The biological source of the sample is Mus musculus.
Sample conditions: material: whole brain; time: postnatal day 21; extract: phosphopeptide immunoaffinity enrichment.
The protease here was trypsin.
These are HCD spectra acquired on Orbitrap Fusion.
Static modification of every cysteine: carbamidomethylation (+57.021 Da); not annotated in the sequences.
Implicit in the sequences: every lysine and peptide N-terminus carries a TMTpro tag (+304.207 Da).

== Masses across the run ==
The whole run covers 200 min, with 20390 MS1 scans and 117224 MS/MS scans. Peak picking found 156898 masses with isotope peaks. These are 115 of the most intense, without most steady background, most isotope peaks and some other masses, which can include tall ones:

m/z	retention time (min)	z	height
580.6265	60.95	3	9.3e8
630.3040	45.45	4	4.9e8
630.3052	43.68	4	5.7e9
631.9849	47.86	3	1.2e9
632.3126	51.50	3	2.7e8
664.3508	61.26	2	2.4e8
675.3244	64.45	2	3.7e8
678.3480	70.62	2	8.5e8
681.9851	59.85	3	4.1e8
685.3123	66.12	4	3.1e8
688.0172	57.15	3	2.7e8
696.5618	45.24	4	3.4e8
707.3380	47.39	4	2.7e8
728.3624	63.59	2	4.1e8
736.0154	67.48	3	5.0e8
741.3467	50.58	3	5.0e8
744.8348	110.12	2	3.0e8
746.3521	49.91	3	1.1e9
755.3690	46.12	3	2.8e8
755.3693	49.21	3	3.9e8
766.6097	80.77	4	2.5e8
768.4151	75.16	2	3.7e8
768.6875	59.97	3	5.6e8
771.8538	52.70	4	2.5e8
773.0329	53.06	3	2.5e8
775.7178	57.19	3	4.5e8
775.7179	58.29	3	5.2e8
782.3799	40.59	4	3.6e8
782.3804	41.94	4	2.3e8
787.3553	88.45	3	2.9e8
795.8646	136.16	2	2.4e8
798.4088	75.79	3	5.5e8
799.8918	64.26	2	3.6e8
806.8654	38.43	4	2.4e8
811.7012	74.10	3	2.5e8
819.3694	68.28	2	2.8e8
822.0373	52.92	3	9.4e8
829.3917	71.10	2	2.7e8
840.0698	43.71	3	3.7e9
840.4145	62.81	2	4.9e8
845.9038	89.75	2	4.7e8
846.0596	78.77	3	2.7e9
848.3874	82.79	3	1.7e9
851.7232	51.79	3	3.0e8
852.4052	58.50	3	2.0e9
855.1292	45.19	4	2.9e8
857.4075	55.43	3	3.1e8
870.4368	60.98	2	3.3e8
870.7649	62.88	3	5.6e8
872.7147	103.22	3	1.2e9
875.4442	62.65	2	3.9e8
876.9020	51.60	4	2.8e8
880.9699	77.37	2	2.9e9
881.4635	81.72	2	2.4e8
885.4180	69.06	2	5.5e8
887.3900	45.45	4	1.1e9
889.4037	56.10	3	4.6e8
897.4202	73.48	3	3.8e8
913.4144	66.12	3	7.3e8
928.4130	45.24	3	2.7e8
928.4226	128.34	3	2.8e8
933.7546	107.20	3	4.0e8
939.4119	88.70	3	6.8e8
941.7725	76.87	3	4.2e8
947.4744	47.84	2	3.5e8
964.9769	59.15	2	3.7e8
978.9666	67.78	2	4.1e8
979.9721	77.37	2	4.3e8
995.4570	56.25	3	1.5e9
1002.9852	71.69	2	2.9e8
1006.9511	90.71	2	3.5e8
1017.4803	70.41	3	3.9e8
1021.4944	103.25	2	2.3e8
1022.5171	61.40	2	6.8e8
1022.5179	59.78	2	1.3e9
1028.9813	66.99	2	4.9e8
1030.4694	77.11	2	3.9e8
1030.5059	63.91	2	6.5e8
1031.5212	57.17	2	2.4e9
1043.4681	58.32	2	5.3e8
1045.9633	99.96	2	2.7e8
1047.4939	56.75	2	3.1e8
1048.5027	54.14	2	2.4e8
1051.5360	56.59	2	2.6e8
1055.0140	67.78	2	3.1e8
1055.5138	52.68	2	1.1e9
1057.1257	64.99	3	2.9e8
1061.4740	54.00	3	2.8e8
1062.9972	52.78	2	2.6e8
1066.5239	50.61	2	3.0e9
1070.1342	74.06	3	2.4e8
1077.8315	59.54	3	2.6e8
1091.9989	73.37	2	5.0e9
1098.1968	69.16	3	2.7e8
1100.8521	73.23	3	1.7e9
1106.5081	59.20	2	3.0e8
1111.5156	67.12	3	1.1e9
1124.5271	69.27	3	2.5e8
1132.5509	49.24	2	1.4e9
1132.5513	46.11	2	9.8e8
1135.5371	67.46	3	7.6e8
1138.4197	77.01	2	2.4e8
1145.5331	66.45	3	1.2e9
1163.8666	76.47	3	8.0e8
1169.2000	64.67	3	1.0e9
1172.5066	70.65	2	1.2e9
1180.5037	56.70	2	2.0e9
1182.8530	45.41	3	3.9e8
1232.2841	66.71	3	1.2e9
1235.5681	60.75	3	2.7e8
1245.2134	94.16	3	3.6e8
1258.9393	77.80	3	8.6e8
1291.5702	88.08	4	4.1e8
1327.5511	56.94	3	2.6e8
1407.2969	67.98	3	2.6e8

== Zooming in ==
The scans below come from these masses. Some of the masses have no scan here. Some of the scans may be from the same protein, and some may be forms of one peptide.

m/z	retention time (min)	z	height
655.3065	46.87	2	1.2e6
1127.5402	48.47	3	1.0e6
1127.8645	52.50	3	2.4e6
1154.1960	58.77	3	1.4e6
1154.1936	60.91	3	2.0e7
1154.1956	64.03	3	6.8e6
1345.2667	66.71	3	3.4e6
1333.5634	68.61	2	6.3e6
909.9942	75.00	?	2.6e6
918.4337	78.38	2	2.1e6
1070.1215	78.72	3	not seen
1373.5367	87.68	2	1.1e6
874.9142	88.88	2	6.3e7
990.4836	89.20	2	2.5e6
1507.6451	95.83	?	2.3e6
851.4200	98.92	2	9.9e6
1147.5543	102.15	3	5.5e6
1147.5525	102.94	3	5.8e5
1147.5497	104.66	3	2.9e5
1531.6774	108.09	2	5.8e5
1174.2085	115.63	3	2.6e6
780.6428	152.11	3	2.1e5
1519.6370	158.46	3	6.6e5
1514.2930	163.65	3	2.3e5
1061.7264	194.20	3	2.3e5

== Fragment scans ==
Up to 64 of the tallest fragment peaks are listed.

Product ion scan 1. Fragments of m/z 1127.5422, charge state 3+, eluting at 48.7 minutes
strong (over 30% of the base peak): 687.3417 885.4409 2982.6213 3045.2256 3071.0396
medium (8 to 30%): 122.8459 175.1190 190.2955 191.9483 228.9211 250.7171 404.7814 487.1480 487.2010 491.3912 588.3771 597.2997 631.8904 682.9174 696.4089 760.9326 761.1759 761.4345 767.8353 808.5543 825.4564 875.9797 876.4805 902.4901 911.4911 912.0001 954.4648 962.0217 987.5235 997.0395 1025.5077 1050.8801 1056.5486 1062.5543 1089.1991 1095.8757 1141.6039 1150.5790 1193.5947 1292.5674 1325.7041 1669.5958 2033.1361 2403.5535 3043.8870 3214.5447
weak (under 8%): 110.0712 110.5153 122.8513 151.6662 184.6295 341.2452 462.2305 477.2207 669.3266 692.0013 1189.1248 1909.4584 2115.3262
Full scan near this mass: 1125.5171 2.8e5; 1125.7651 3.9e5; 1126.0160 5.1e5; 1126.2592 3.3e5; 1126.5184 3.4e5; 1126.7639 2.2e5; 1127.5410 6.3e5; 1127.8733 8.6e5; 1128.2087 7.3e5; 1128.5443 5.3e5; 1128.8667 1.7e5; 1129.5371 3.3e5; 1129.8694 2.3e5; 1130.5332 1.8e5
Best candidate: AKPAAQSEEETATS[Phospho]PAAS[Phospho]PTPQSAER [confident]
From: Eukaryotic translation initiation factor 3 subunit B (Eif3b, Q8JZQ9)
Labelled peaks: 175.1190 (y1) | 404.7814 (b2 2+) | 462.2305 (y4) | 588.3771 (b6 2+) | 597.2997 (y12-H3PO4 2+) | 631.8904 (b7 2+) | 669.3266 (y6-H2O) | 687.3417 (y6) | 696.4089 (b8 2+) | 760.9326 (b9 2+) | 761.4345 (b9 2+ isotope) | 808.5543 (b2) | 825.4564 (b10 2+) | 875.9797 (b11 2+) | 876.4805 (b11 2+ isotope) | 885.4409 (y8) | 902.4901 (b12-H2O 2+) | 911.4911 (b12 2+) | 912.0001 (b12 2+ isotope) | 954.4648 (y9-H3PO4) | 962.0217 (b13 2+) | 1025.5077 (y10-H3PO4) | 1193.5947 (y12-H3PO4)

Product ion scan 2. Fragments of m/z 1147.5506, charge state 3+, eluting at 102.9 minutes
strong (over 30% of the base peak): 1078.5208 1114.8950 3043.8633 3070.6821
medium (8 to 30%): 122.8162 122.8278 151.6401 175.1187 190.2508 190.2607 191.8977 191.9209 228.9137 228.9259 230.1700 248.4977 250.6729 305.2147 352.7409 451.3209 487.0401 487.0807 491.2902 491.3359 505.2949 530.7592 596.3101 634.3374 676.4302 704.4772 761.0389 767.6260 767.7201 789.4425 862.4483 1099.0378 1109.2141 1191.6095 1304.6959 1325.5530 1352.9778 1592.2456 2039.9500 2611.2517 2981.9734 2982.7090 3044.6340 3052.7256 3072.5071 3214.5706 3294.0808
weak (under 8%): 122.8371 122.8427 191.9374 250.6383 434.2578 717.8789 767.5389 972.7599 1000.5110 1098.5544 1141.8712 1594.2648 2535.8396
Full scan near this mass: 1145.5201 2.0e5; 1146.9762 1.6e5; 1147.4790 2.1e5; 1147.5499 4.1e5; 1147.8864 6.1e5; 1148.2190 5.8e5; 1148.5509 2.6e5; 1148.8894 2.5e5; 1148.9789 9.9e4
Best candidate: EAELDSELIIESCDASSASEES[Phospho]PKR [fairly confident]
From: Reticulon-1 (Rtn1, Q8K0T0)
Labelled peaks: 175.1187 (y1) | 305.2147 (intact tag) | 352.7409 (y3 2+) | 434.2578 (b1) | 505.2949 (b2) | 634.3374 (b3) | 704.4772 (y3) | 717.8789 (y11-H3PO4 2+) | 862.4483 (b5) | 1000.5110 (y5) | 1078.5208 (b7) | 1114.8950 (parent-H3PO4 3+) | 1141.8712 (parent-NH3 3+) | 1191.6095 (b8) | 1304.6959 (b9)

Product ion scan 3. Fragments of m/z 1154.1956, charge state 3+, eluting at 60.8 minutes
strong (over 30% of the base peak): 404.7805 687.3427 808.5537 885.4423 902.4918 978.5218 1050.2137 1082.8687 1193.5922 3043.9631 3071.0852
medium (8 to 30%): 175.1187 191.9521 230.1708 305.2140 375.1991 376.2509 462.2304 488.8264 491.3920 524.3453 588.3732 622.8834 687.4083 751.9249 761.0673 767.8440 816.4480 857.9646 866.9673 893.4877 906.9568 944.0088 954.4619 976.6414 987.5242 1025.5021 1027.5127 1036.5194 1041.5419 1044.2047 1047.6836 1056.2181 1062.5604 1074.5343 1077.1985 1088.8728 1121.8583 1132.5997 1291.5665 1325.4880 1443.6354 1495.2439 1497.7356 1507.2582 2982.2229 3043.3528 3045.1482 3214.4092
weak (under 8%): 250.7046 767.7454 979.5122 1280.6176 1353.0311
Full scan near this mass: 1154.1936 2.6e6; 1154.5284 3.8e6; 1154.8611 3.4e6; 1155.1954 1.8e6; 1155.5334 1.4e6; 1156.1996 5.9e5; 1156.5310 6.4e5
Best candidate: AKPAAQS[Phospho]EEETATS[Phospho]PAAS[Phospho]PTPQSAER [tentative] or AKPAAQS[Phospho]EEET[Phospho]ATSPAAS[Phospho]PTPQSAER [doubtful] or AKPAAQS[Phospho]EEETAT[Phospho]SPAAS[Phospho]PTPQSAER [doubtful]
These differ only in where the modification sits.
From: Eukaryotic translation initiation factor 3 subunit B (Eif3b, Q8JZQ9)
Labelled peaks (first sequence): 175.1187 (y1) | 305.2140 (intact tag) | 375.1991 (y3) | 376.2509 (b1) | 404.7805 (b2 2+) | 462.2304 (y4) | 488.8264 (b4 2+) | 524.3453 (b5 2+) | 588.3732 (b6 2+) | 622.8834 (b7-H3PO4 2+) | 687.3427 (y6) | 687.4083 (b8-H3PO4 2+) | 751.9249 (b9-H3PO4 2+) | 808.5537 (b2) | 816.4480 (b10-H3PO4 2+) | 866.9673 (b11-H3PO4 2+) | 885.4423 (y8) | 902.4918 (b12-H3PO4 2+) | 906.9568 (b11-H2O 2+) | 954.4619 (y9-H3PO4) | 976.6414 (b4) | 1025.5021 (y10-H3PO4) | 1036.5194 (b14-H3PO4 2+) | 1047.6836 (b5) | 1193.5922 (y12-H3PO4) | 1291.5665 (y12)

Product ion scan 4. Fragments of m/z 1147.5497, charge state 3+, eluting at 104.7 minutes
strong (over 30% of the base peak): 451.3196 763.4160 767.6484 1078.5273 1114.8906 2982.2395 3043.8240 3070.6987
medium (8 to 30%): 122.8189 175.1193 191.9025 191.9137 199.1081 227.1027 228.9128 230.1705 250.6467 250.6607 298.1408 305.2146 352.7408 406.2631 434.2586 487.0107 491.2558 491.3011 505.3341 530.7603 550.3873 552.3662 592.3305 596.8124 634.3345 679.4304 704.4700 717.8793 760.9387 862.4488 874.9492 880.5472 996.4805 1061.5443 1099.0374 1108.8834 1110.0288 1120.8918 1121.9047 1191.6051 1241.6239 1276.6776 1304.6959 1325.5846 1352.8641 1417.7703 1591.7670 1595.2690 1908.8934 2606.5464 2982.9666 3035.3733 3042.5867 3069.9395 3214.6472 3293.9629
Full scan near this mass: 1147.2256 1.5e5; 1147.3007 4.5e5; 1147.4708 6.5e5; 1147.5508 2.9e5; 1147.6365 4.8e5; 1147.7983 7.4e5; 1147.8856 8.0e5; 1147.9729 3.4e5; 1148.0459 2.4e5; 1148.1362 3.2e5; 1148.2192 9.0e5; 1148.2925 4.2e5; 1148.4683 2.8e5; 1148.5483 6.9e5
The same precursor as scan 2, but 2 min later. Shared peaks include that scan's b3, b5, b7, b8, b9, y1, y3 and y3 2+.
Best candidate: EAELDSELIIESCDASSASEES[Phospho]PKR [leaning] or EAELDSELIIESCDASSAS[Phospho]EESPKR [doubtful] or EAELDSELIIESCDASS[Phospho]ASEESPKR [doubtful]
These differ only in where the modification sits.
From: Reticulon-1 (Rtn1, Q8K0T0)
Labelled peaks (first sequence): 175.1193 (y1) | 305.2146 (intact tag) | 352.7408 (y3 2+) | 406.2631 (a1) | 434.2586 (b1) | 634.3345 (b3) | 704.4700 (y3) | 717.8793 (y11-H3PO4 2+) | 862.4488 (b5) | 1078.5273 (b7) | 1114.8906 (parent-H3PO4 3+) | 1191.6051 (b8) | 1276.6776 (y9-H3PO4) | 1304.6959 (b9) | 1417.7703 (b10) | 1908.8934 (b14)

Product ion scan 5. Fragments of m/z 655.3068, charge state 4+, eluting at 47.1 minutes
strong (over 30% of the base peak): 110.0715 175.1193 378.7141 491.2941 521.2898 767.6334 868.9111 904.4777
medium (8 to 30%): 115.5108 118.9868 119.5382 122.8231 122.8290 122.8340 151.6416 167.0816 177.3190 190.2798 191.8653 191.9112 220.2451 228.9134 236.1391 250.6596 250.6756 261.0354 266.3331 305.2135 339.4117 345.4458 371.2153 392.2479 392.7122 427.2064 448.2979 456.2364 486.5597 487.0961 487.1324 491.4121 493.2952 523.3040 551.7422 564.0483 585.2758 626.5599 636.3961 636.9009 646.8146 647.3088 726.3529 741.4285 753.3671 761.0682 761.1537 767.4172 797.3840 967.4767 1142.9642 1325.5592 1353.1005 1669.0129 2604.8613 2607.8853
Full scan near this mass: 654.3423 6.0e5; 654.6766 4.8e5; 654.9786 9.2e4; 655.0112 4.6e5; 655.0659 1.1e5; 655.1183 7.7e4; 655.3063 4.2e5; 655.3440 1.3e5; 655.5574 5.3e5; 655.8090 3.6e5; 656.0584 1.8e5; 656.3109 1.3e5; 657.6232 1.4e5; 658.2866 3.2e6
Best candidate: SEPS[Phospho]PGSSGGVMEQHLVQHDR [fairly confident]
From: Potassium/sodium hyperpolarization-activated cyclic nucleotide-gated channel 3 (Hcn3, O88705)
Labelled peaks: 110.0715 (imm H) | 175.1193 (y1) | 305.2135 (intact tag) | 392.2479 (b1) | 427.2064 (y3) | 493.2952 (a2) | 521.2898 (b2) | 646.8146 (y10 2+) | 753.3671 (y13 2+) | 767.4172 (y6) | 868.9111 (y16 2+) | 904.4777 (y7)

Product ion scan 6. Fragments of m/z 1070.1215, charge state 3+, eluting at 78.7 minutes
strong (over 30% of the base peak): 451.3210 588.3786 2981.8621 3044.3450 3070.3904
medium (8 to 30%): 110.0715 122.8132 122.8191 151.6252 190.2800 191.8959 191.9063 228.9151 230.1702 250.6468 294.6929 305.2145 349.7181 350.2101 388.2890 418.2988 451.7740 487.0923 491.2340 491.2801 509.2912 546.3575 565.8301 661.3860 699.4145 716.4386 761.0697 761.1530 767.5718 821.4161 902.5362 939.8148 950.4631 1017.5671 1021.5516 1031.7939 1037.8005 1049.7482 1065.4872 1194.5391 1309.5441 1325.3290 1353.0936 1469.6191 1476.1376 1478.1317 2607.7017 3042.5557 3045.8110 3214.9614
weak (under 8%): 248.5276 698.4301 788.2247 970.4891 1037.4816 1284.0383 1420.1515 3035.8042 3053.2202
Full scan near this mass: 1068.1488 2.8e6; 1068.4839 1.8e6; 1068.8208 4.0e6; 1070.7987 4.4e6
Best candidate: LQNCEDEDS[Phospho]DEDDELDSVQHK [fairly confident]
From: Striatin-4 (Strn4, P58404)
Labelled peaks: 110.0715 (imm H) | 294.6929 (y2 2+) | 305.2145 (intact tag) | 350.2101 (y3-NH3 2+) | 418.2988 (b1) | 451.3210 (y1) | 451.7740 (y5 2+) | 509.2912 (y6 2+) | 546.3575 (b2) | 565.8301 (y7 2+) | 588.3786 (y2) | 698.4301 (y3-H2O) | 699.4145 (y3-NH3) | 716.4386 (y3) | 902.5362 (y5) | 1017.5671 (y6) | 1037.4816 (parent-H3PO4 3+)

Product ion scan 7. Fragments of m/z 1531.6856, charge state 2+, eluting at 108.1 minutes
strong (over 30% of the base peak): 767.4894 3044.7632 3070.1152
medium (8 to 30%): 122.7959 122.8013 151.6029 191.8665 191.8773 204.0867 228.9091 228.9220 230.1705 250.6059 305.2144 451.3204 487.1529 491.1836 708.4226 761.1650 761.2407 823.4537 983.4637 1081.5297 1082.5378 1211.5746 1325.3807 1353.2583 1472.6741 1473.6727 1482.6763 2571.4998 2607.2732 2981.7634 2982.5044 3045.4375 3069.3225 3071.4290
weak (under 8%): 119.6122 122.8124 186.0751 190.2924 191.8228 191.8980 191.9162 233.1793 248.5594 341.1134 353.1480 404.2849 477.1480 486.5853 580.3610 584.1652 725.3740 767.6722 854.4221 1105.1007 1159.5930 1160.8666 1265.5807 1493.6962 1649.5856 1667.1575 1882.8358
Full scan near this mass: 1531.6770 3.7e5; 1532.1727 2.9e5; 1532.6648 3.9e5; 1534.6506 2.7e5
Best candidate: FGESEEVEMEVES[Phospho]DEEDQEK [fairly confident]
From: Splicing factor 3A subunit 1 (Sf3a1, Q8K4Z5)
Labelled peaks: 305.2144 (intact tag) | 451.3204 (y1) | 580.3610 (y2) | 708.4226 (y3) | 725.3740 (b4) | 823.4537 (y4) | 854.4221 (b5) | 983.4637 (b6) | 1081.5297 (y6) | 1082.5378 (b7) | 1211.5746 (b8) | 1265.5807 (y8-H3PO4) | 1482.6763 (parent-H3PO4 2+) | 1493.6962 (y10-H3PO4) | 1882.8358 (y13-H3PO4)

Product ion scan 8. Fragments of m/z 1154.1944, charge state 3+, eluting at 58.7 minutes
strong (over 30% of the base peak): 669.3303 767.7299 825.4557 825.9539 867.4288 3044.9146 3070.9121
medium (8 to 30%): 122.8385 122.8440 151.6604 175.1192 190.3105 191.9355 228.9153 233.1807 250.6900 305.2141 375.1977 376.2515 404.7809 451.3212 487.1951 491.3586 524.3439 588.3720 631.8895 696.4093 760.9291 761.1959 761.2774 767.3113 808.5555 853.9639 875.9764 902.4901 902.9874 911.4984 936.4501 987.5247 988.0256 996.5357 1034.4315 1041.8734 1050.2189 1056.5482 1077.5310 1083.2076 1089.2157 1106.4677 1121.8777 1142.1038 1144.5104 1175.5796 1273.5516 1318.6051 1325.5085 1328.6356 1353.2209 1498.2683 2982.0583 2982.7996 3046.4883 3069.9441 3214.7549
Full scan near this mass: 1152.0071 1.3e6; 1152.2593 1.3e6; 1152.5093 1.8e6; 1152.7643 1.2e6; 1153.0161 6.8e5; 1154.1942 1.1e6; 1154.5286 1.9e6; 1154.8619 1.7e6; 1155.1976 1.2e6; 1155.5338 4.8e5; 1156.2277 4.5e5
Against scan 1, the neutral mass is about 79.96 Da heavier. Shared peaks include that scan's b6 2+, b7 2+, b8 2+, b9 2+, b10 2+, b11 2+, b12 2+ and y1. Moved by the same mass: scan 1's y6 to 767.3113.
Best candidate: AKPAAQSEEETATS[Phospho]PAAS[Phospho]PTPQS[Phospho]AER [fairly confident] or AKPAAQSEEETAT[Phospho]SPAAS[Phospho]PTPQS[Phospho]AER [doubtful]
These differ only in where the modification sits.
From: Eukaryotic translation initiation factor 3 subunit B (Eif3b, Q8JZQ9)
Labelled peaks (first sequence): 175.1192 (y1) | 305.2141 (intact tag) | 375.1977 (y3) | 376.2515 (b1) | 404.7809 (b2 2+) | 524.3439 (b5 2+) | 588.3720 (b6 2+) | 631.8895 (b7 2+) | 669.3303 (y6-H3PO4) | 696.4093 (b8 2+) | 760.9291 (b9 2+) | 767.3113 (y6) | 808.5555 (b2) | 825.4557 (b10 2+) | 825.9539 (b10 2+ isotope) | 867.4288 (y8-H3PO4) | 875.9764 (b11 2+) | 902.4901 (b12-H2O 2+) | 902.9874 (b12-NH3 2+) | 911.4984 (b12 2+) | 996.5357 (b14-H3PO4 2+) | 1034.4315 (y9-H3PO4) | 1273.5516 (y12-H3PO4)

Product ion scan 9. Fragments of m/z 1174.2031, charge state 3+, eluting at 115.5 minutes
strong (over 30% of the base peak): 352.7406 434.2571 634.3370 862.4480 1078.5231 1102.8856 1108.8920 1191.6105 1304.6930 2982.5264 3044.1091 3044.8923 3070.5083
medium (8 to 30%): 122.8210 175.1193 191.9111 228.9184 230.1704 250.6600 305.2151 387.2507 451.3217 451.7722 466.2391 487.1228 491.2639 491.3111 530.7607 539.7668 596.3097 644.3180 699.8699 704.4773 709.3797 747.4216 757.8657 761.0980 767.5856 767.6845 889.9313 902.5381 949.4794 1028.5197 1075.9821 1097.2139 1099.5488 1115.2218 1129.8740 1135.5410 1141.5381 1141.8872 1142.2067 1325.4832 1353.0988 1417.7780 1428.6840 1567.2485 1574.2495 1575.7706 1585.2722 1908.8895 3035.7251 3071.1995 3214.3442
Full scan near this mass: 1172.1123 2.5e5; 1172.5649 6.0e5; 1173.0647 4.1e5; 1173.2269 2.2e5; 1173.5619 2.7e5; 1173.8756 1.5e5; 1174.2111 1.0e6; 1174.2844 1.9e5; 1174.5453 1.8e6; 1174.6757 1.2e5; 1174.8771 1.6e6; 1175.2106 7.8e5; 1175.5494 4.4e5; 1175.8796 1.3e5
Best candidate: EAELDSELIIESCDASS[Phospho]ASEES[Phospho]PKR [tentative] or EAELDSELIIESCDAS[Phospho]SASEES[Phospho]PKR [tentative] or EAELDSELIIESCDASSAS[Phospho]EES[Phospho]PKR [doubtful]
These differ only in where the modification sits.
From: Reticulon-1 (Rtn1, Q8K0T0)
Labelled peaks (first sequence): 175.1193 (y1) | 305.2151 (intact tag) | 352.7406 (y3 2+) | 387.2507 (y4-H3PO4 2+) | 434.2571 (b1) | 451.7722 (y5-H3PO4 2+) | 634.3370 (b3) | 644.3180 (y8 2+) | 704.4773 (y3) | 747.4216 (b4) | 757.8657 (y11-H3PO4 2+) | 862.4480 (b5) | 902.5381 (y5-H3PO4) | 949.4794 (b6) | 1078.5231 (b7) | 1141.5381 (parent-H3PO4 3+) | 1191.6105 (b8) | 1304.6930 (b9) | 1417.7780 (b10)

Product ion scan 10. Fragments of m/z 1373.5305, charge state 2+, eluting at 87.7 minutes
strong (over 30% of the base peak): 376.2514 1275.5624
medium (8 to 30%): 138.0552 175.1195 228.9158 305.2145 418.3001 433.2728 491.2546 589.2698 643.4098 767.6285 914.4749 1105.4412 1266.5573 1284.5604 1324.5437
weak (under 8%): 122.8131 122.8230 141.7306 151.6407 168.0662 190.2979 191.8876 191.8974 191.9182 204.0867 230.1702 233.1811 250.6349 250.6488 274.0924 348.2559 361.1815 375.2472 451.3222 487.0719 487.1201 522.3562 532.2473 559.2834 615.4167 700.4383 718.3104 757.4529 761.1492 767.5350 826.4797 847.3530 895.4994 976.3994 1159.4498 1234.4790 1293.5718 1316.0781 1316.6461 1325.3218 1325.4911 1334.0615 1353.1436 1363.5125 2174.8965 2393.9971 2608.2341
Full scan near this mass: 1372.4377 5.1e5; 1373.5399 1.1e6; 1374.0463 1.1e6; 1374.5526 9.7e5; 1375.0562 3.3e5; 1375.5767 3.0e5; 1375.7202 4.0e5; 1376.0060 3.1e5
Best candidate: AGPLGGS[Phospho]S[Phospho]YEEEEEEEGGGGGER [tentative] or AGPLGGS[Phospho]SY[Phospho]EEEEEEEGGGGGER [doubtful] or AGPLGGSS[Phospho]Y[Phospho]EEEEEEEGGGGGER [doubtful]
These differ only in where the modification sits.
From: Nectin-1 (Nectin1, Q9JKF6)
Labelled peaks (first sequence): 175.1195 (y1) | 305.2145 (intact tag) | 348.2559 (a1) | 361.1815 (y3) | 376.2514 (b1) | 433.2728 (b2) | 532.2473 (y6) | 589.2698 (y7) | 615.4167 (a4) | 643.4098 (b4) | 700.4383 (b5) | 718.3104 (y8) | 757.4529 (b6) | 826.4797 (b7-H3PO4) | 847.3530 (y9) | 976.3994 (y10) | 1105.4412 (y11) | 1234.4790 (y12) | 1324.5437 (parent-H3PO4 2+) | 1363.5125 (y13)

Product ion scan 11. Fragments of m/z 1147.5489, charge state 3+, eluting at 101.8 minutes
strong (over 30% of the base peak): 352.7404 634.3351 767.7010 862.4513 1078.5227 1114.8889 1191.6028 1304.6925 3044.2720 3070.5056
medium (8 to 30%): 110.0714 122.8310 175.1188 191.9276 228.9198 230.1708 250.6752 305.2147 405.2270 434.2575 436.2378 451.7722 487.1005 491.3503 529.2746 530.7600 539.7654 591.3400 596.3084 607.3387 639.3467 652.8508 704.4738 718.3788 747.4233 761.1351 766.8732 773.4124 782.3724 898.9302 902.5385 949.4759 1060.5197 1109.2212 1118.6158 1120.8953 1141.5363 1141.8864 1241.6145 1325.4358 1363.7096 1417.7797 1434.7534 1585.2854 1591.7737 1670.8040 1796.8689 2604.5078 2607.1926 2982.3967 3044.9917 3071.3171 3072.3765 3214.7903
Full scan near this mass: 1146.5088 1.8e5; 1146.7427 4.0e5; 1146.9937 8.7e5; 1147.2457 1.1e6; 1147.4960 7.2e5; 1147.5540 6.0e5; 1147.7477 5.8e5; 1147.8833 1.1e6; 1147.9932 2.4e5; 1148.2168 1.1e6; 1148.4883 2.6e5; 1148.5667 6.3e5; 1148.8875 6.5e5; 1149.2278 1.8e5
The same precursor as scan 2. Shared peaks include that scan's b3, b5, b7, b8, b9, y1, y3 and y3 2+.
Best candidate: EAELDSELIIESCDASSASEES[Phospho]PKR [confident]
From: Reticulon-1 (Rtn1, Q8K0T0)
Labelled peaks: 175.1188 (y1) | 305.2147 (intact tag) | 352.7404 (y3 2+) | 434.2575 (b1) | 436.2378 (y4 2+) | 451.7722 (y5-H3PO4 2+) | 634.3351 (b3) | 704.4738 (y3) | 747.4233 (b4) | 766.8732 (y11 2+) | 862.4513 (b5) | 898.9302 (y14-H3PO4 2+) | 902.5385 (y5-H3PO4) | 949.4759 (b6) | 1060.5197 (b7-H2O) | 1078.5227 (b7) | 1114.8889 (parent-H3PO4 3+) | 1118.6158 (y7-H3PO4) | 1141.5363 (parent-H2O 3+) | 1141.8864 (parent-NH3 3+) | 1191.6028 (b8) | 1304.6925 (b9) | 1363.7096 (y10-H3PO4) | 1417.7797 (b10) | 1434.7534 (y11-H3PO4) | 1796.8689 (y14-H3PO4)

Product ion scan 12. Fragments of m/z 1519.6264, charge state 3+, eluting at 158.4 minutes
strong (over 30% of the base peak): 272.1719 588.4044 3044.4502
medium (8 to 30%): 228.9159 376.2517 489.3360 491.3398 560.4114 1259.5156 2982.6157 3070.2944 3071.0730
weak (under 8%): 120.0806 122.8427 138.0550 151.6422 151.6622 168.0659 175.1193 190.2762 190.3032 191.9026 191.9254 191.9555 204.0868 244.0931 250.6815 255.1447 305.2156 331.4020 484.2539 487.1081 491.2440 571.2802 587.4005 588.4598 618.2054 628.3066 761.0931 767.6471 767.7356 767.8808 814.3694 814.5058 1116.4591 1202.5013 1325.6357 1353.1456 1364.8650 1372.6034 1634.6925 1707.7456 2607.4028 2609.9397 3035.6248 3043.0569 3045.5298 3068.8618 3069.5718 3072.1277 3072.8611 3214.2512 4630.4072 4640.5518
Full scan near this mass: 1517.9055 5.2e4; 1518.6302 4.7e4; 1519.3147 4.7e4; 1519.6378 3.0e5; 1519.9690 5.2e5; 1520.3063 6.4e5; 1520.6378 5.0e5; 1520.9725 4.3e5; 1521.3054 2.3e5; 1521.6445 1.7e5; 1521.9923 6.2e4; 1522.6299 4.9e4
Best candidate: ALVPEM[Oxidation]EDEDEEDDS[Phospho]EDAINEFDFLGSGEDGEGSPDPR [fairly confident]
From: Striatin-4 (Strn4, P58404)
Labelled peaks: 120.0806 (imm F) | 175.1193 (y1) | 244.0931 (NE internal) | 255.1447 (y2-NH3) | 272.1719 (y2) | 305.2156 (intact tag) | 376.2517 (b1) | 484.2539 (y4) | 489.3360 (b2) | 560.4114 (a3) | 571.2802 (y5) | 588.4044 (b3) | 618.2054 (PEM[Oxidation]ED internal) | 628.3066 (y6) | 814.3694 (y8) | 814.5058 (b5) | 1202.5013 (y12) | 1259.5156 (y13) | 1372.6034 (y14) | 1634.6925 (y16) | 1707.7456 (b12)

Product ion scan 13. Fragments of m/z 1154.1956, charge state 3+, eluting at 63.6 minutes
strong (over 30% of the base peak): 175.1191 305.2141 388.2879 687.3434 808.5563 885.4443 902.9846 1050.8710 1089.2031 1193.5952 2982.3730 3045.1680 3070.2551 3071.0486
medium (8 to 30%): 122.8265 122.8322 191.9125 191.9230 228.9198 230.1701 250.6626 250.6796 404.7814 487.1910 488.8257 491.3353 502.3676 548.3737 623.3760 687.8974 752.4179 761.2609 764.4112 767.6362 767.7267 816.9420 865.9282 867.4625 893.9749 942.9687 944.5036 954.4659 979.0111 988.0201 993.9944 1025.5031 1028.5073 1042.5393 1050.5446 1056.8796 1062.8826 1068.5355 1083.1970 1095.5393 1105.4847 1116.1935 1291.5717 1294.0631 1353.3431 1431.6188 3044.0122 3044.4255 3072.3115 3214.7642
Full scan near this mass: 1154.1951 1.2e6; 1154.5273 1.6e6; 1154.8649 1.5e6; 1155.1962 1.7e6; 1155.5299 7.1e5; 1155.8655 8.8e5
Same precursor as scan 8, but 5 min later. A modification may sit on another residue here, which would move the fragments between the two sites. Shared peaks include scan 8's b2, b2 2+ and y1.
Best candidate: AKPAAQS[Phospho]EEETATS[Phospho]PAAS[Phospho]PTPQSAER [tentative] or AKPAAQSEEET[Phospho]ATS[Phospho]PAAS[Phospho]PTPQSAER [doubtful] or AKPAAQSEEETAT[Phospho]S[Phospho]PAAS[Phospho]PTPQSAER [doubtful] or AKPAAQS[Phospho]EEET[Phospho]ATSPAAS[Phospho]PTPQSAER [doubtful]
These differ only in where the modification sits.
From: Eukaryotic translation initiation factor 3 subunit B (Eif3b, Q8JZQ9)
Labelled peaks (first sequence): 175.1191 (y1) | 305.2141 (intact tag) | 404.7814 (b2 2+) | 488.8257 (b4 2+) | 687.3434 (y6) | 808.5563 (b2) | 885.4443 (y8) | 942.9687 (b12-NH3 2+) | 954.4659 (y9-H3PO4) | 1025.5031 (y10-H3PO4) | 1193.5952 (y12-H3PO4) | 1291.5717 (y12)

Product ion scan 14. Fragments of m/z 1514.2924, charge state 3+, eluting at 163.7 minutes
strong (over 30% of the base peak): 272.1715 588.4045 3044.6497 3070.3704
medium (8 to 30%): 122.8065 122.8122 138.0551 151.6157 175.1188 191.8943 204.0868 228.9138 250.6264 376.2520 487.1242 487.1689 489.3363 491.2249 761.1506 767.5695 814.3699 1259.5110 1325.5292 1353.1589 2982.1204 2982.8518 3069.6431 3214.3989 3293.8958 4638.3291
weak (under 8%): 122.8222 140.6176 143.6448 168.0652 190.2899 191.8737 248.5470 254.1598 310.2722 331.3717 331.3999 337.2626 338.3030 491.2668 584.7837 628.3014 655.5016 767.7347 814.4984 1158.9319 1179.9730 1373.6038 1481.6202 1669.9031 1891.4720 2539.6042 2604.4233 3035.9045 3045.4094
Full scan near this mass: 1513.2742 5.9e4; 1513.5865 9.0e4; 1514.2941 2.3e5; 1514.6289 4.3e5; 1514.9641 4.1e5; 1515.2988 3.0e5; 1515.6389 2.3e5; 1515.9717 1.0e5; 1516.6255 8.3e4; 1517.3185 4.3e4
Relative to scan 12, the neutral mass is about 16.00 Da lighter. Shared peaks include scan 12's b2, b3, b5, y1, y2, y6, y8 and y13.
Best candidate: ALVPEMEDEDEEDDS[Phospho]EDAINEFDFLGSGEDGEGSPDPR [tentative]
From: Striatin-4 (Strn4, P58404), if the peptide is right
Labelled peaks: 175.1188 (y1) | 254.1598 (y2-H2O) | 272.1715 (y2) | 376.2520 (b1) | 489.3363 (b2) | 588.4045 (b3) | 628.3014 (y6) | 814.3699 (y8) | 814.4984 (b5) | 1259.5110 (y13) | 1481.6202 (parent-H3PO4 3+)

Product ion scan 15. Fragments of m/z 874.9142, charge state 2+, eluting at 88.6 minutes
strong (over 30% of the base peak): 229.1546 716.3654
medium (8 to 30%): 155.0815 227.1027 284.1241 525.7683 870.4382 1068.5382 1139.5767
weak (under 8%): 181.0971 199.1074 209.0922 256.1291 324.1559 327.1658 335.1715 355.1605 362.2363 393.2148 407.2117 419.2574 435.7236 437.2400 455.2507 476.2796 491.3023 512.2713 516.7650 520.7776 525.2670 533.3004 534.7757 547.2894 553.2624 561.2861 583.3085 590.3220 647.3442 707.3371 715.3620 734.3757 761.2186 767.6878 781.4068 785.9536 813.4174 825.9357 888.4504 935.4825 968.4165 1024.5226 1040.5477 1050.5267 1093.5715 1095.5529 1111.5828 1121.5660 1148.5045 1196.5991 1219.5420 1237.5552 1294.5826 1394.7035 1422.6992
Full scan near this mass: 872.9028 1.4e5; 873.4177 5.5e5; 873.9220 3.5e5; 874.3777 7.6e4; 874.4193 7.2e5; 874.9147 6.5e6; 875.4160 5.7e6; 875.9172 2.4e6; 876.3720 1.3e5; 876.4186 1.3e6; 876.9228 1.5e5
Best candidate: GGGGGGS[Phospho]PGPTAGPEPL [confident]
From: Striatin-4 (Strn4, P58404)
Labelled peaks: 155.0815 (PG internal) | 181.0971 (PT-H2O internal) | 199.1074 (PT internal) | 209.0922 (PE-H2O internal) | 227.1027 (PE internal) | 229.1546 (y2) | 256.1291 (GPT internal) | 284.1241 (GPE internal) | 324.1559 (PEP internal) | 327.1658 (GPTA internal) | 355.1605 (AGPE internal) | 362.2363 (b1) | 419.2574 (b2) | 437.2400 (y4-H2O) | 455.2507 (y4) | 476.2796 (b3) | 512.2713 (y5) | 533.3004 (b4) | 553.2624 (PTAGPE internal) | 583.3085 (y6) | 590.3220 (b5) | 647.3442 (b6) | 716.3654 (b7-H3PO4) | 781.4068 (y8) | 813.4174 (b8-H3PO4) | 870.4382 (b9-H3PO4) | 935.4825 (y10) | 968.4165 (b9) | 1068.5382 (b11-H3PO4) | 1139.5767 (b12-H3PO4) | 1148.5045 (b11-H2O) | 1196.5991 (b13-H3PO4) | 1219.5420 (b12-H2O) | 1237.5552 (b12) | 1294.5826 (b13) | 1422.6992 (b15-H3PO4)

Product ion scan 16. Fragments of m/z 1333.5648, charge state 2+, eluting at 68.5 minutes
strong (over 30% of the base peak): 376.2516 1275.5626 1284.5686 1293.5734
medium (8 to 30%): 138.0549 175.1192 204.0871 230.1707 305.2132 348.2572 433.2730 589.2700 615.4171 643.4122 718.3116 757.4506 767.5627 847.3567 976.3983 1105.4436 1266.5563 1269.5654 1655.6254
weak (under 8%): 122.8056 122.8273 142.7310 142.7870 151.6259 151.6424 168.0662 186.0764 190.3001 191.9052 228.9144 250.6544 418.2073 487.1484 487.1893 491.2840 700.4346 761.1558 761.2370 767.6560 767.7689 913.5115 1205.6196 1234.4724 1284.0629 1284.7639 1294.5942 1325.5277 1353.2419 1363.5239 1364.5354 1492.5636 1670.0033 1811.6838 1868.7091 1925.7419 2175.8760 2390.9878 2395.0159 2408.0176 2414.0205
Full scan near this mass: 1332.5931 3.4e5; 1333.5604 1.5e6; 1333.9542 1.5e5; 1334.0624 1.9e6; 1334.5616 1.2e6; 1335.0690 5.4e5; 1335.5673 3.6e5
Best candidate: AGPLGGS[Phospho]SYEEEEEEEGGGGGER [tentative] or AGPLGGSS[Phospho]YEEEEEEEGGGGGER [tentative]
These differ only in where the modification sits.
From: Nectin-1 (Nectin1, Q9JKF6)
Labelled peaks (first sequence): 175.1192 (y1) | 305.2132 (intact tag) | 348.2572 (a1) | 376.2516 (b1) | 418.2073 (y4) | 433.2730 (b2) | 589.2700 (y7) | 615.4171 (a4) | 643.4122 (b4) | 700.4346 (b5) | 718.3116 (y8) | 757.4506 (b6) | 847.3567 (y9) | 913.5115 (b8-H3PO4) | 976.3983 (y10) | 1105.4436 (y11) | 1205.6196 (b10-H3PO4) | 1234.4724 (y12) | 1284.5686 (parent-H3PO4 2+) | 1363.5239 (y13) | 1364.5354 (y13 isotope) | 1492.5636 (y14) | 1655.6254 (y15) | 1811.6838 (y17-H3PO4) | 1868.7091 (y18-H3PO4) | 1925.7419 (y19-H3PO4)

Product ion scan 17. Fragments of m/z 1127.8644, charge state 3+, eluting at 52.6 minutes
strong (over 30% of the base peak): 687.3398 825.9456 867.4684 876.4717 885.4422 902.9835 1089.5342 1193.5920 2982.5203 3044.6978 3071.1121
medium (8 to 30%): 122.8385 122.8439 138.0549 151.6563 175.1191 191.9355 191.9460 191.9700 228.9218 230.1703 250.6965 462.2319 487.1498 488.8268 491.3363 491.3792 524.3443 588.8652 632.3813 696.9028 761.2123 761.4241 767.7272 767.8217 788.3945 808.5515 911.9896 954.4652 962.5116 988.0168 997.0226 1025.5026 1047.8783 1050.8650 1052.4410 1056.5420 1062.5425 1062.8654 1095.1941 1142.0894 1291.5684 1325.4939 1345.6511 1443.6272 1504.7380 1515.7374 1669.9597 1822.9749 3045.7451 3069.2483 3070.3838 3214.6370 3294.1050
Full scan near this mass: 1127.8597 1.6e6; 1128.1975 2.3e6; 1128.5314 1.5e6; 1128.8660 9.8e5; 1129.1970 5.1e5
Against scan 1, the neutral mass is about 0.97 Da heavier. Recurring here: scan 1's b2, y1, y4, y6 and y8. Shifted by that mass, divided by the ion's charge: scan 1's b6 2+ to 588.8652.
Best candidate: AKPAAQ[Deamidated]S[Phospho]EEETATSPAAS[Phospho]PTPQSAER [fairly confident]
From: Eukaryotic translation initiation factor 3 subunit B (Eif3b, Q8JZQ9)
Labelled peaks: 175.1191 (y1) | 462.2319 (y4) | 488.8268 (b4 2+) | 524.3443 (b5 2+) | 588.8652 (b6 2+) | 687.3398 (y6) | 788.3945 (y7) | 808.5515 (b2) | 867.4684 (b11-H3PO4 2+) | 885.4422 (y8) | 902.9835 (b12-H3PO4 2+) | 954.4652 (y9-H3PO4) | 997.0226 (b14-H3PO4 2+) | 1025.5026 (y10-H3PO4) | 1052.4410 (y9) | 1193.5920 (y12-H3PO4) | 1291.5684 (y12)

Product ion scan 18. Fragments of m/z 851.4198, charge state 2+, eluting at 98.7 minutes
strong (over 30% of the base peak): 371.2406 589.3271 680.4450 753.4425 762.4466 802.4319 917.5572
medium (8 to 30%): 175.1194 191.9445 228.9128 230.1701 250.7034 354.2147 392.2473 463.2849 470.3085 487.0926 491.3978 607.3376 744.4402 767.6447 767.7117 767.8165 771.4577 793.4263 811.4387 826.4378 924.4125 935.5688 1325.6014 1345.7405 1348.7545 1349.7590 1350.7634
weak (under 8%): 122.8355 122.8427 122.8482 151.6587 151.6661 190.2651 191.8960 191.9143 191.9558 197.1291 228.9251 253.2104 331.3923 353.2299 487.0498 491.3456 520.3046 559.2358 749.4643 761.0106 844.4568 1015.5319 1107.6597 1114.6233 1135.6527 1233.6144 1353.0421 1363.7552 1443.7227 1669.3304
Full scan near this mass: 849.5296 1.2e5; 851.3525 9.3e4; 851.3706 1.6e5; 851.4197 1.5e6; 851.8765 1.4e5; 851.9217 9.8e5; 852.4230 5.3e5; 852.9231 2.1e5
Best candidate: SAGS[Phospho]PAS[Phospho]PLVPVR [confident]
From: Potassium/sodium hyperpolarization-activated cyclic nucleotide-gated channel 3 (Hcn3, O88705)
Labelled peaks: 175.1194 (y1) | 197.1291 (VP internal) | 353.2299 (y3-H2O) | 354.2147 (y3-NH3) | 371.2406 (y3) | 392.2473 (b1) | 463.2849 (b2) | 470.3085 (y4) | 520.3046 (b3) | 589.3271 (b4-H3PO4) | 680.4450 (y6) | 749.4643 (y7-H3PO4) | 802.4319 (parent-H3PO4 2+) | 917.5572 (y9-H3PO4) | 924.4125 (b7-H3PO4) | 1015.5319 (y9) | 1233.6144 (b10-H3PO4)

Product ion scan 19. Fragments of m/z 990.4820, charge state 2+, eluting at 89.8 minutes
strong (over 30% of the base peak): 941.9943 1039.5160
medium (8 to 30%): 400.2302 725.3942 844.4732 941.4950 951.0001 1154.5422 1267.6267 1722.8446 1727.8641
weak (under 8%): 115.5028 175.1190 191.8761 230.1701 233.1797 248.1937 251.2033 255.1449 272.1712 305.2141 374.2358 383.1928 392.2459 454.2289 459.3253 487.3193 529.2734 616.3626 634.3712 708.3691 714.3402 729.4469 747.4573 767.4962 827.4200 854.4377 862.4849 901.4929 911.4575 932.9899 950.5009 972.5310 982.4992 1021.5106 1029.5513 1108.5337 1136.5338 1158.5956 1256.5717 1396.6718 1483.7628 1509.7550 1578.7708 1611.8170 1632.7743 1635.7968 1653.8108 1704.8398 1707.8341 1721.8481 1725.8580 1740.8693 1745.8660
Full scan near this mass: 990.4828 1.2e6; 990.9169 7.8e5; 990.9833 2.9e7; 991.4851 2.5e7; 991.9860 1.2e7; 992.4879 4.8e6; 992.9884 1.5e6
Best candidate: S[Phospho]LELNGAGEPVEGAPR [fairly confident]
From: Striatin-4 (Strn4, P58404)
Labelled peaks: 175.1190 (y1) | 255.1449 (y2-NH3) | 272.1712 (y2) | 305.2141 (intact tag) | 383.1928 (GEPV internal) | 400.2302 (y4) | 454.2289 (PVEGA internal) | 487.3193 (b2-H3PO4) | 529.2734 (y5) | 616.3626 (b3-H3PO4) | 708.3691 (y7-NH3) | 714.3402 (b3) | 725.3942 (y7) | 729.4469 (b4-H3PO4) | 827.4200 (b4) | 854.4377 (y8) | 911.4575 (y9) | 941.4950 (parent-H3PO4 2+) | 982.4992 (y10) | 1021.5106 (y11-H2O) | 1039.5160 (y11) | 1108.5337 (b8-H2O) | 1136.5338 (y12-NH3)

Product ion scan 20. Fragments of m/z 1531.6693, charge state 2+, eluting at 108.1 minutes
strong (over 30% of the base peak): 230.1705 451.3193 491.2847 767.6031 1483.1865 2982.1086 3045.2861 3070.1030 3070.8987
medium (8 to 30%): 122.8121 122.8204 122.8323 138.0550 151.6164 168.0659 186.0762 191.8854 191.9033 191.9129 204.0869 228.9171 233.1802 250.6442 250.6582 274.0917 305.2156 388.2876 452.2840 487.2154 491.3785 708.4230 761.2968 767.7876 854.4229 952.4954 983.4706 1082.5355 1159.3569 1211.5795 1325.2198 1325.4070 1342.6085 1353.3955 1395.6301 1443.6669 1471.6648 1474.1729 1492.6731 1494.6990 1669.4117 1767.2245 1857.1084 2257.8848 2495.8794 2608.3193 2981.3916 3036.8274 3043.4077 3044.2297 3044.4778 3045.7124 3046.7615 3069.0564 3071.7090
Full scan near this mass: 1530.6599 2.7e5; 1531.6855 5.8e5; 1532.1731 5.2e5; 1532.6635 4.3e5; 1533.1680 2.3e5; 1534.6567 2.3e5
Same precursor as scan 7 and at about the same time. Shared peaks include scan 7's b5, b6, b7, b8, y1 and y3.
Best candidate: FGESEEVEMEVES[Phospho]DEEDQEK [confident]
From: Splicing factor 3A subunit 1 (Sf3a1, Q8K4Z5)
Labelled peaks: 305.2156 (intact tag) | 451.3193 (y1) | 452.2840 (b1) | 708.4230 (y3) | 854.4229 (b5) | 952.4954 (y5) | 983.4706 (b6) | 1082.5355 (b7) | 1211.5795 (b8) | 1342.6085 (b9) | 1443.6669 (a10) | 1471.6648 (b10)

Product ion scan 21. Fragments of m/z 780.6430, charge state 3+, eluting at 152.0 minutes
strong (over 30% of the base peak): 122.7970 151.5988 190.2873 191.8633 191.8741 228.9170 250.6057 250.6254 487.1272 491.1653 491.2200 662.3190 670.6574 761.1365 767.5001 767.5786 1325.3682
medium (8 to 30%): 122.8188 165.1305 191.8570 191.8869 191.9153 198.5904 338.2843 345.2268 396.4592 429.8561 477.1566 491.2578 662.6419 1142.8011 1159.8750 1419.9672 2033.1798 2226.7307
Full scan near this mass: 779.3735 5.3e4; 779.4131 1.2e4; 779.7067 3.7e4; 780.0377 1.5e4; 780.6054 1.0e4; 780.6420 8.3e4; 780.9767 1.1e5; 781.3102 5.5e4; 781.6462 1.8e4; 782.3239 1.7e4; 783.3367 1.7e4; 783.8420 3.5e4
Best candidate: no confident match

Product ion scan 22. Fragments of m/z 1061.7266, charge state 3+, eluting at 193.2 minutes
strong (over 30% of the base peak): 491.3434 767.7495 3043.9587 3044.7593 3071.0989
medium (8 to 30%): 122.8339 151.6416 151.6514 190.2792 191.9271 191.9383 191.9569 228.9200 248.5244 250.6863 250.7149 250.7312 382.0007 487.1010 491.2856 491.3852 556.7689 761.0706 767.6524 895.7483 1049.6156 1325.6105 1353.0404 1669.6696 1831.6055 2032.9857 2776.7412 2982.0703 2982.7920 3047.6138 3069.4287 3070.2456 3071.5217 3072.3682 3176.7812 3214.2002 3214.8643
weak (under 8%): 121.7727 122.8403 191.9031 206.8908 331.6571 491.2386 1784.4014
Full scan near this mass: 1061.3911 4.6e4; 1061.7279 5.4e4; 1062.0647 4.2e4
Best candidate: not identified

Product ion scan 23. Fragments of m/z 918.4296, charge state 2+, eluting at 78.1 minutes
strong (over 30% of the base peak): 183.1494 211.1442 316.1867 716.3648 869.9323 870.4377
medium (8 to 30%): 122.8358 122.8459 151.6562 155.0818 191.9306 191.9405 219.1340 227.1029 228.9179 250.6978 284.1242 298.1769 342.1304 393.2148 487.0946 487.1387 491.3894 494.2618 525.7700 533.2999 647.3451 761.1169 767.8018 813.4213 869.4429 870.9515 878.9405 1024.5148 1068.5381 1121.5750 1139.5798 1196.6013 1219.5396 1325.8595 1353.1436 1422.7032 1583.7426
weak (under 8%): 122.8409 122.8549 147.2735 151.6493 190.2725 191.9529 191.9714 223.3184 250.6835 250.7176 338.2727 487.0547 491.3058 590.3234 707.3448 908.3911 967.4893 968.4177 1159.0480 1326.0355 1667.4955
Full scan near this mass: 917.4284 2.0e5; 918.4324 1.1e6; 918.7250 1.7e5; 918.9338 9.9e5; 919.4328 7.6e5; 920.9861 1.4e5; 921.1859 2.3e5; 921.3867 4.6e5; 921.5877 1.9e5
Against scan 15, this peptide measures about 87.03 Da heavier. Recurring here: that scan's b4, b5, b6 and b9. Moved by the same mass: scan 15's y2 to 316.1867 (y3 here).
Best candidate: GGGGGGS[Phospho]PGPTAGPEPLS [confident]
From: Striatin-4 (Strn4, P58404)
Labelled peaks: 219.1340 (y2) | 284.1242 (GPE internal) | 298.1769 (y3-H2O) | 316.1867 (y3) | 533.2999 (b4) | 590.3234 (b5) | 647.3451 (b6) | 716.3648 (b7-H3PO4) | 813.4213 (b8-H3PO4) | 869.4429 (parent-H3PO4 2+) | 870.4377 (b9-H3PO4) | 967.4893 (b10-H3PO4) | 968.4177 (b9) | 1068.5381 (b11-H3PO4) | 1139.5798 (b12-H3PO4) | 1196.6013 (b13-H3PO4) | 1219.5396 (b12-H2O) | 1422.7032 (b15-H3PO4)

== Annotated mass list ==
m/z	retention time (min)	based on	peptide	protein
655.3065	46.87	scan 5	SEPS[Phospho]PGSSGGVMEQHLVQHDR	Hcn3
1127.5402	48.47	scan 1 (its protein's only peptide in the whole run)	AKPAAQSEEETATS[Phospho]PAAS[Phospho]PTPQSAER	Eif3b (rests on one peptide)
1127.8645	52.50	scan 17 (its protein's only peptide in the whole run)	AKPAAQ[Deamidated]S[Phospho]EEETATSPAAS[Phospho]PTPQSAER	Eif3b (rests on one peptide)
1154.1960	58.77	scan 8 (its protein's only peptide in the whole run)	AKPAAQSEEETATS[Phospho]PAAS[Phospho]PTPQS[Phospho]AER (site uncertain)	Eif3b (rests on one peptide)
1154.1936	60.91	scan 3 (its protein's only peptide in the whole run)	AKPAAQS[Phospho]EEETATS[Phospho]PAAS[Phospho]PTPQSAER (site uncertain)	Eif3b (rests on one peptide)
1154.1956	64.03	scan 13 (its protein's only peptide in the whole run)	AKPAAQS[Phospho]EEETATS[Phospho]PAAS[Phospho]PTPQSAER (site uncertain)	Eif3b (rests on one peptide)
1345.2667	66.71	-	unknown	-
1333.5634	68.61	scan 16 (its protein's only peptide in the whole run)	AGPLGGS[Phospho]SYEEEEEEEGGGGGER (site uncertain)	Nectin1 (rests on one peptide)
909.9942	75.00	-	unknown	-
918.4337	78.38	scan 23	GGGGGGS[Phospho]PGPTAGPEPLS	Strn4
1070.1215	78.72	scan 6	LQNCEDEDS[Phospho]DEDDELDSVQHK	Strn4
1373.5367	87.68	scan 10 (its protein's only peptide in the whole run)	AGPLGGS[Phospho]S[Phospho]YEEEEEEEGGGGGER (site uncertain)	Nectin1 (rests on one peptide)
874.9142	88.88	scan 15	GGGGGGS[Phospho]PGPTAGPEPL	Strn4
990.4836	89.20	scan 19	S[Phospho]LELNGAGEPVEGAPR	Strn4
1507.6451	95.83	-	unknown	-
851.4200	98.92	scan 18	SAGS[Phospho]PAS[Phospho]PLVPVR	Hcn3
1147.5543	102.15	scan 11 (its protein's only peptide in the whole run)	EAELDSELIIESCDASSASEES[Phospho]PKR	Rtn1 (rests on one peptide)
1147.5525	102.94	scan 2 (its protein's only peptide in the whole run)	EAELDSELIIESCDASSASEES[Phospho]PKR	Rtn1 (rests on one peptide)
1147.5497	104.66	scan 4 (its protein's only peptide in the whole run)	EAELDSELIIESCDASSASEES[Phospho]PKR (site uncertain)	Rtn1 (rests on one peptide)
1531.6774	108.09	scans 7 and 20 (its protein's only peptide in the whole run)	FGESEEVEMEVES[Phospho]DEEDQEK	Sf3a1 (rests on one peptide)
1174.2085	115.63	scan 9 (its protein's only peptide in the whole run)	EAELDSELIIESCDASS[Phospho]ASEES[Phospho]PKR (site uncertain)	Rtn1 (rests on one peptide)
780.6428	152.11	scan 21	unknown	-
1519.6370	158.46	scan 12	ALVPEM[Oxidation]EDEDEEDDS[Phospho]EDAINEFDFLGSGEDGEGSPDPR	Strn4
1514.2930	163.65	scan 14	ALVPEMEDEDEEDDS[Phospho]EDAINEFDFLGSGEDGEGSPDPR (uncertain)	Strn4, if the peptide is right
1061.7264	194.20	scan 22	unknown	-

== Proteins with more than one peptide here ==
- Scans 5 and 18: 2 peptides of Potassium/sodium hyperpolarization-activated cyclic nucleotide-gated channel 3 (Hcn3, O88705). These scans cover residues 558-578 and 648-660 of its 779 residues.
- Scans 6, 12, 15, 19 and 23: 5 peptides of Striatin-4 (Strn4, P58404). These scans cover residues 47-64, 206-221, 268-288 and 298-335 of its 760 residues. Scan 14 may belong here too.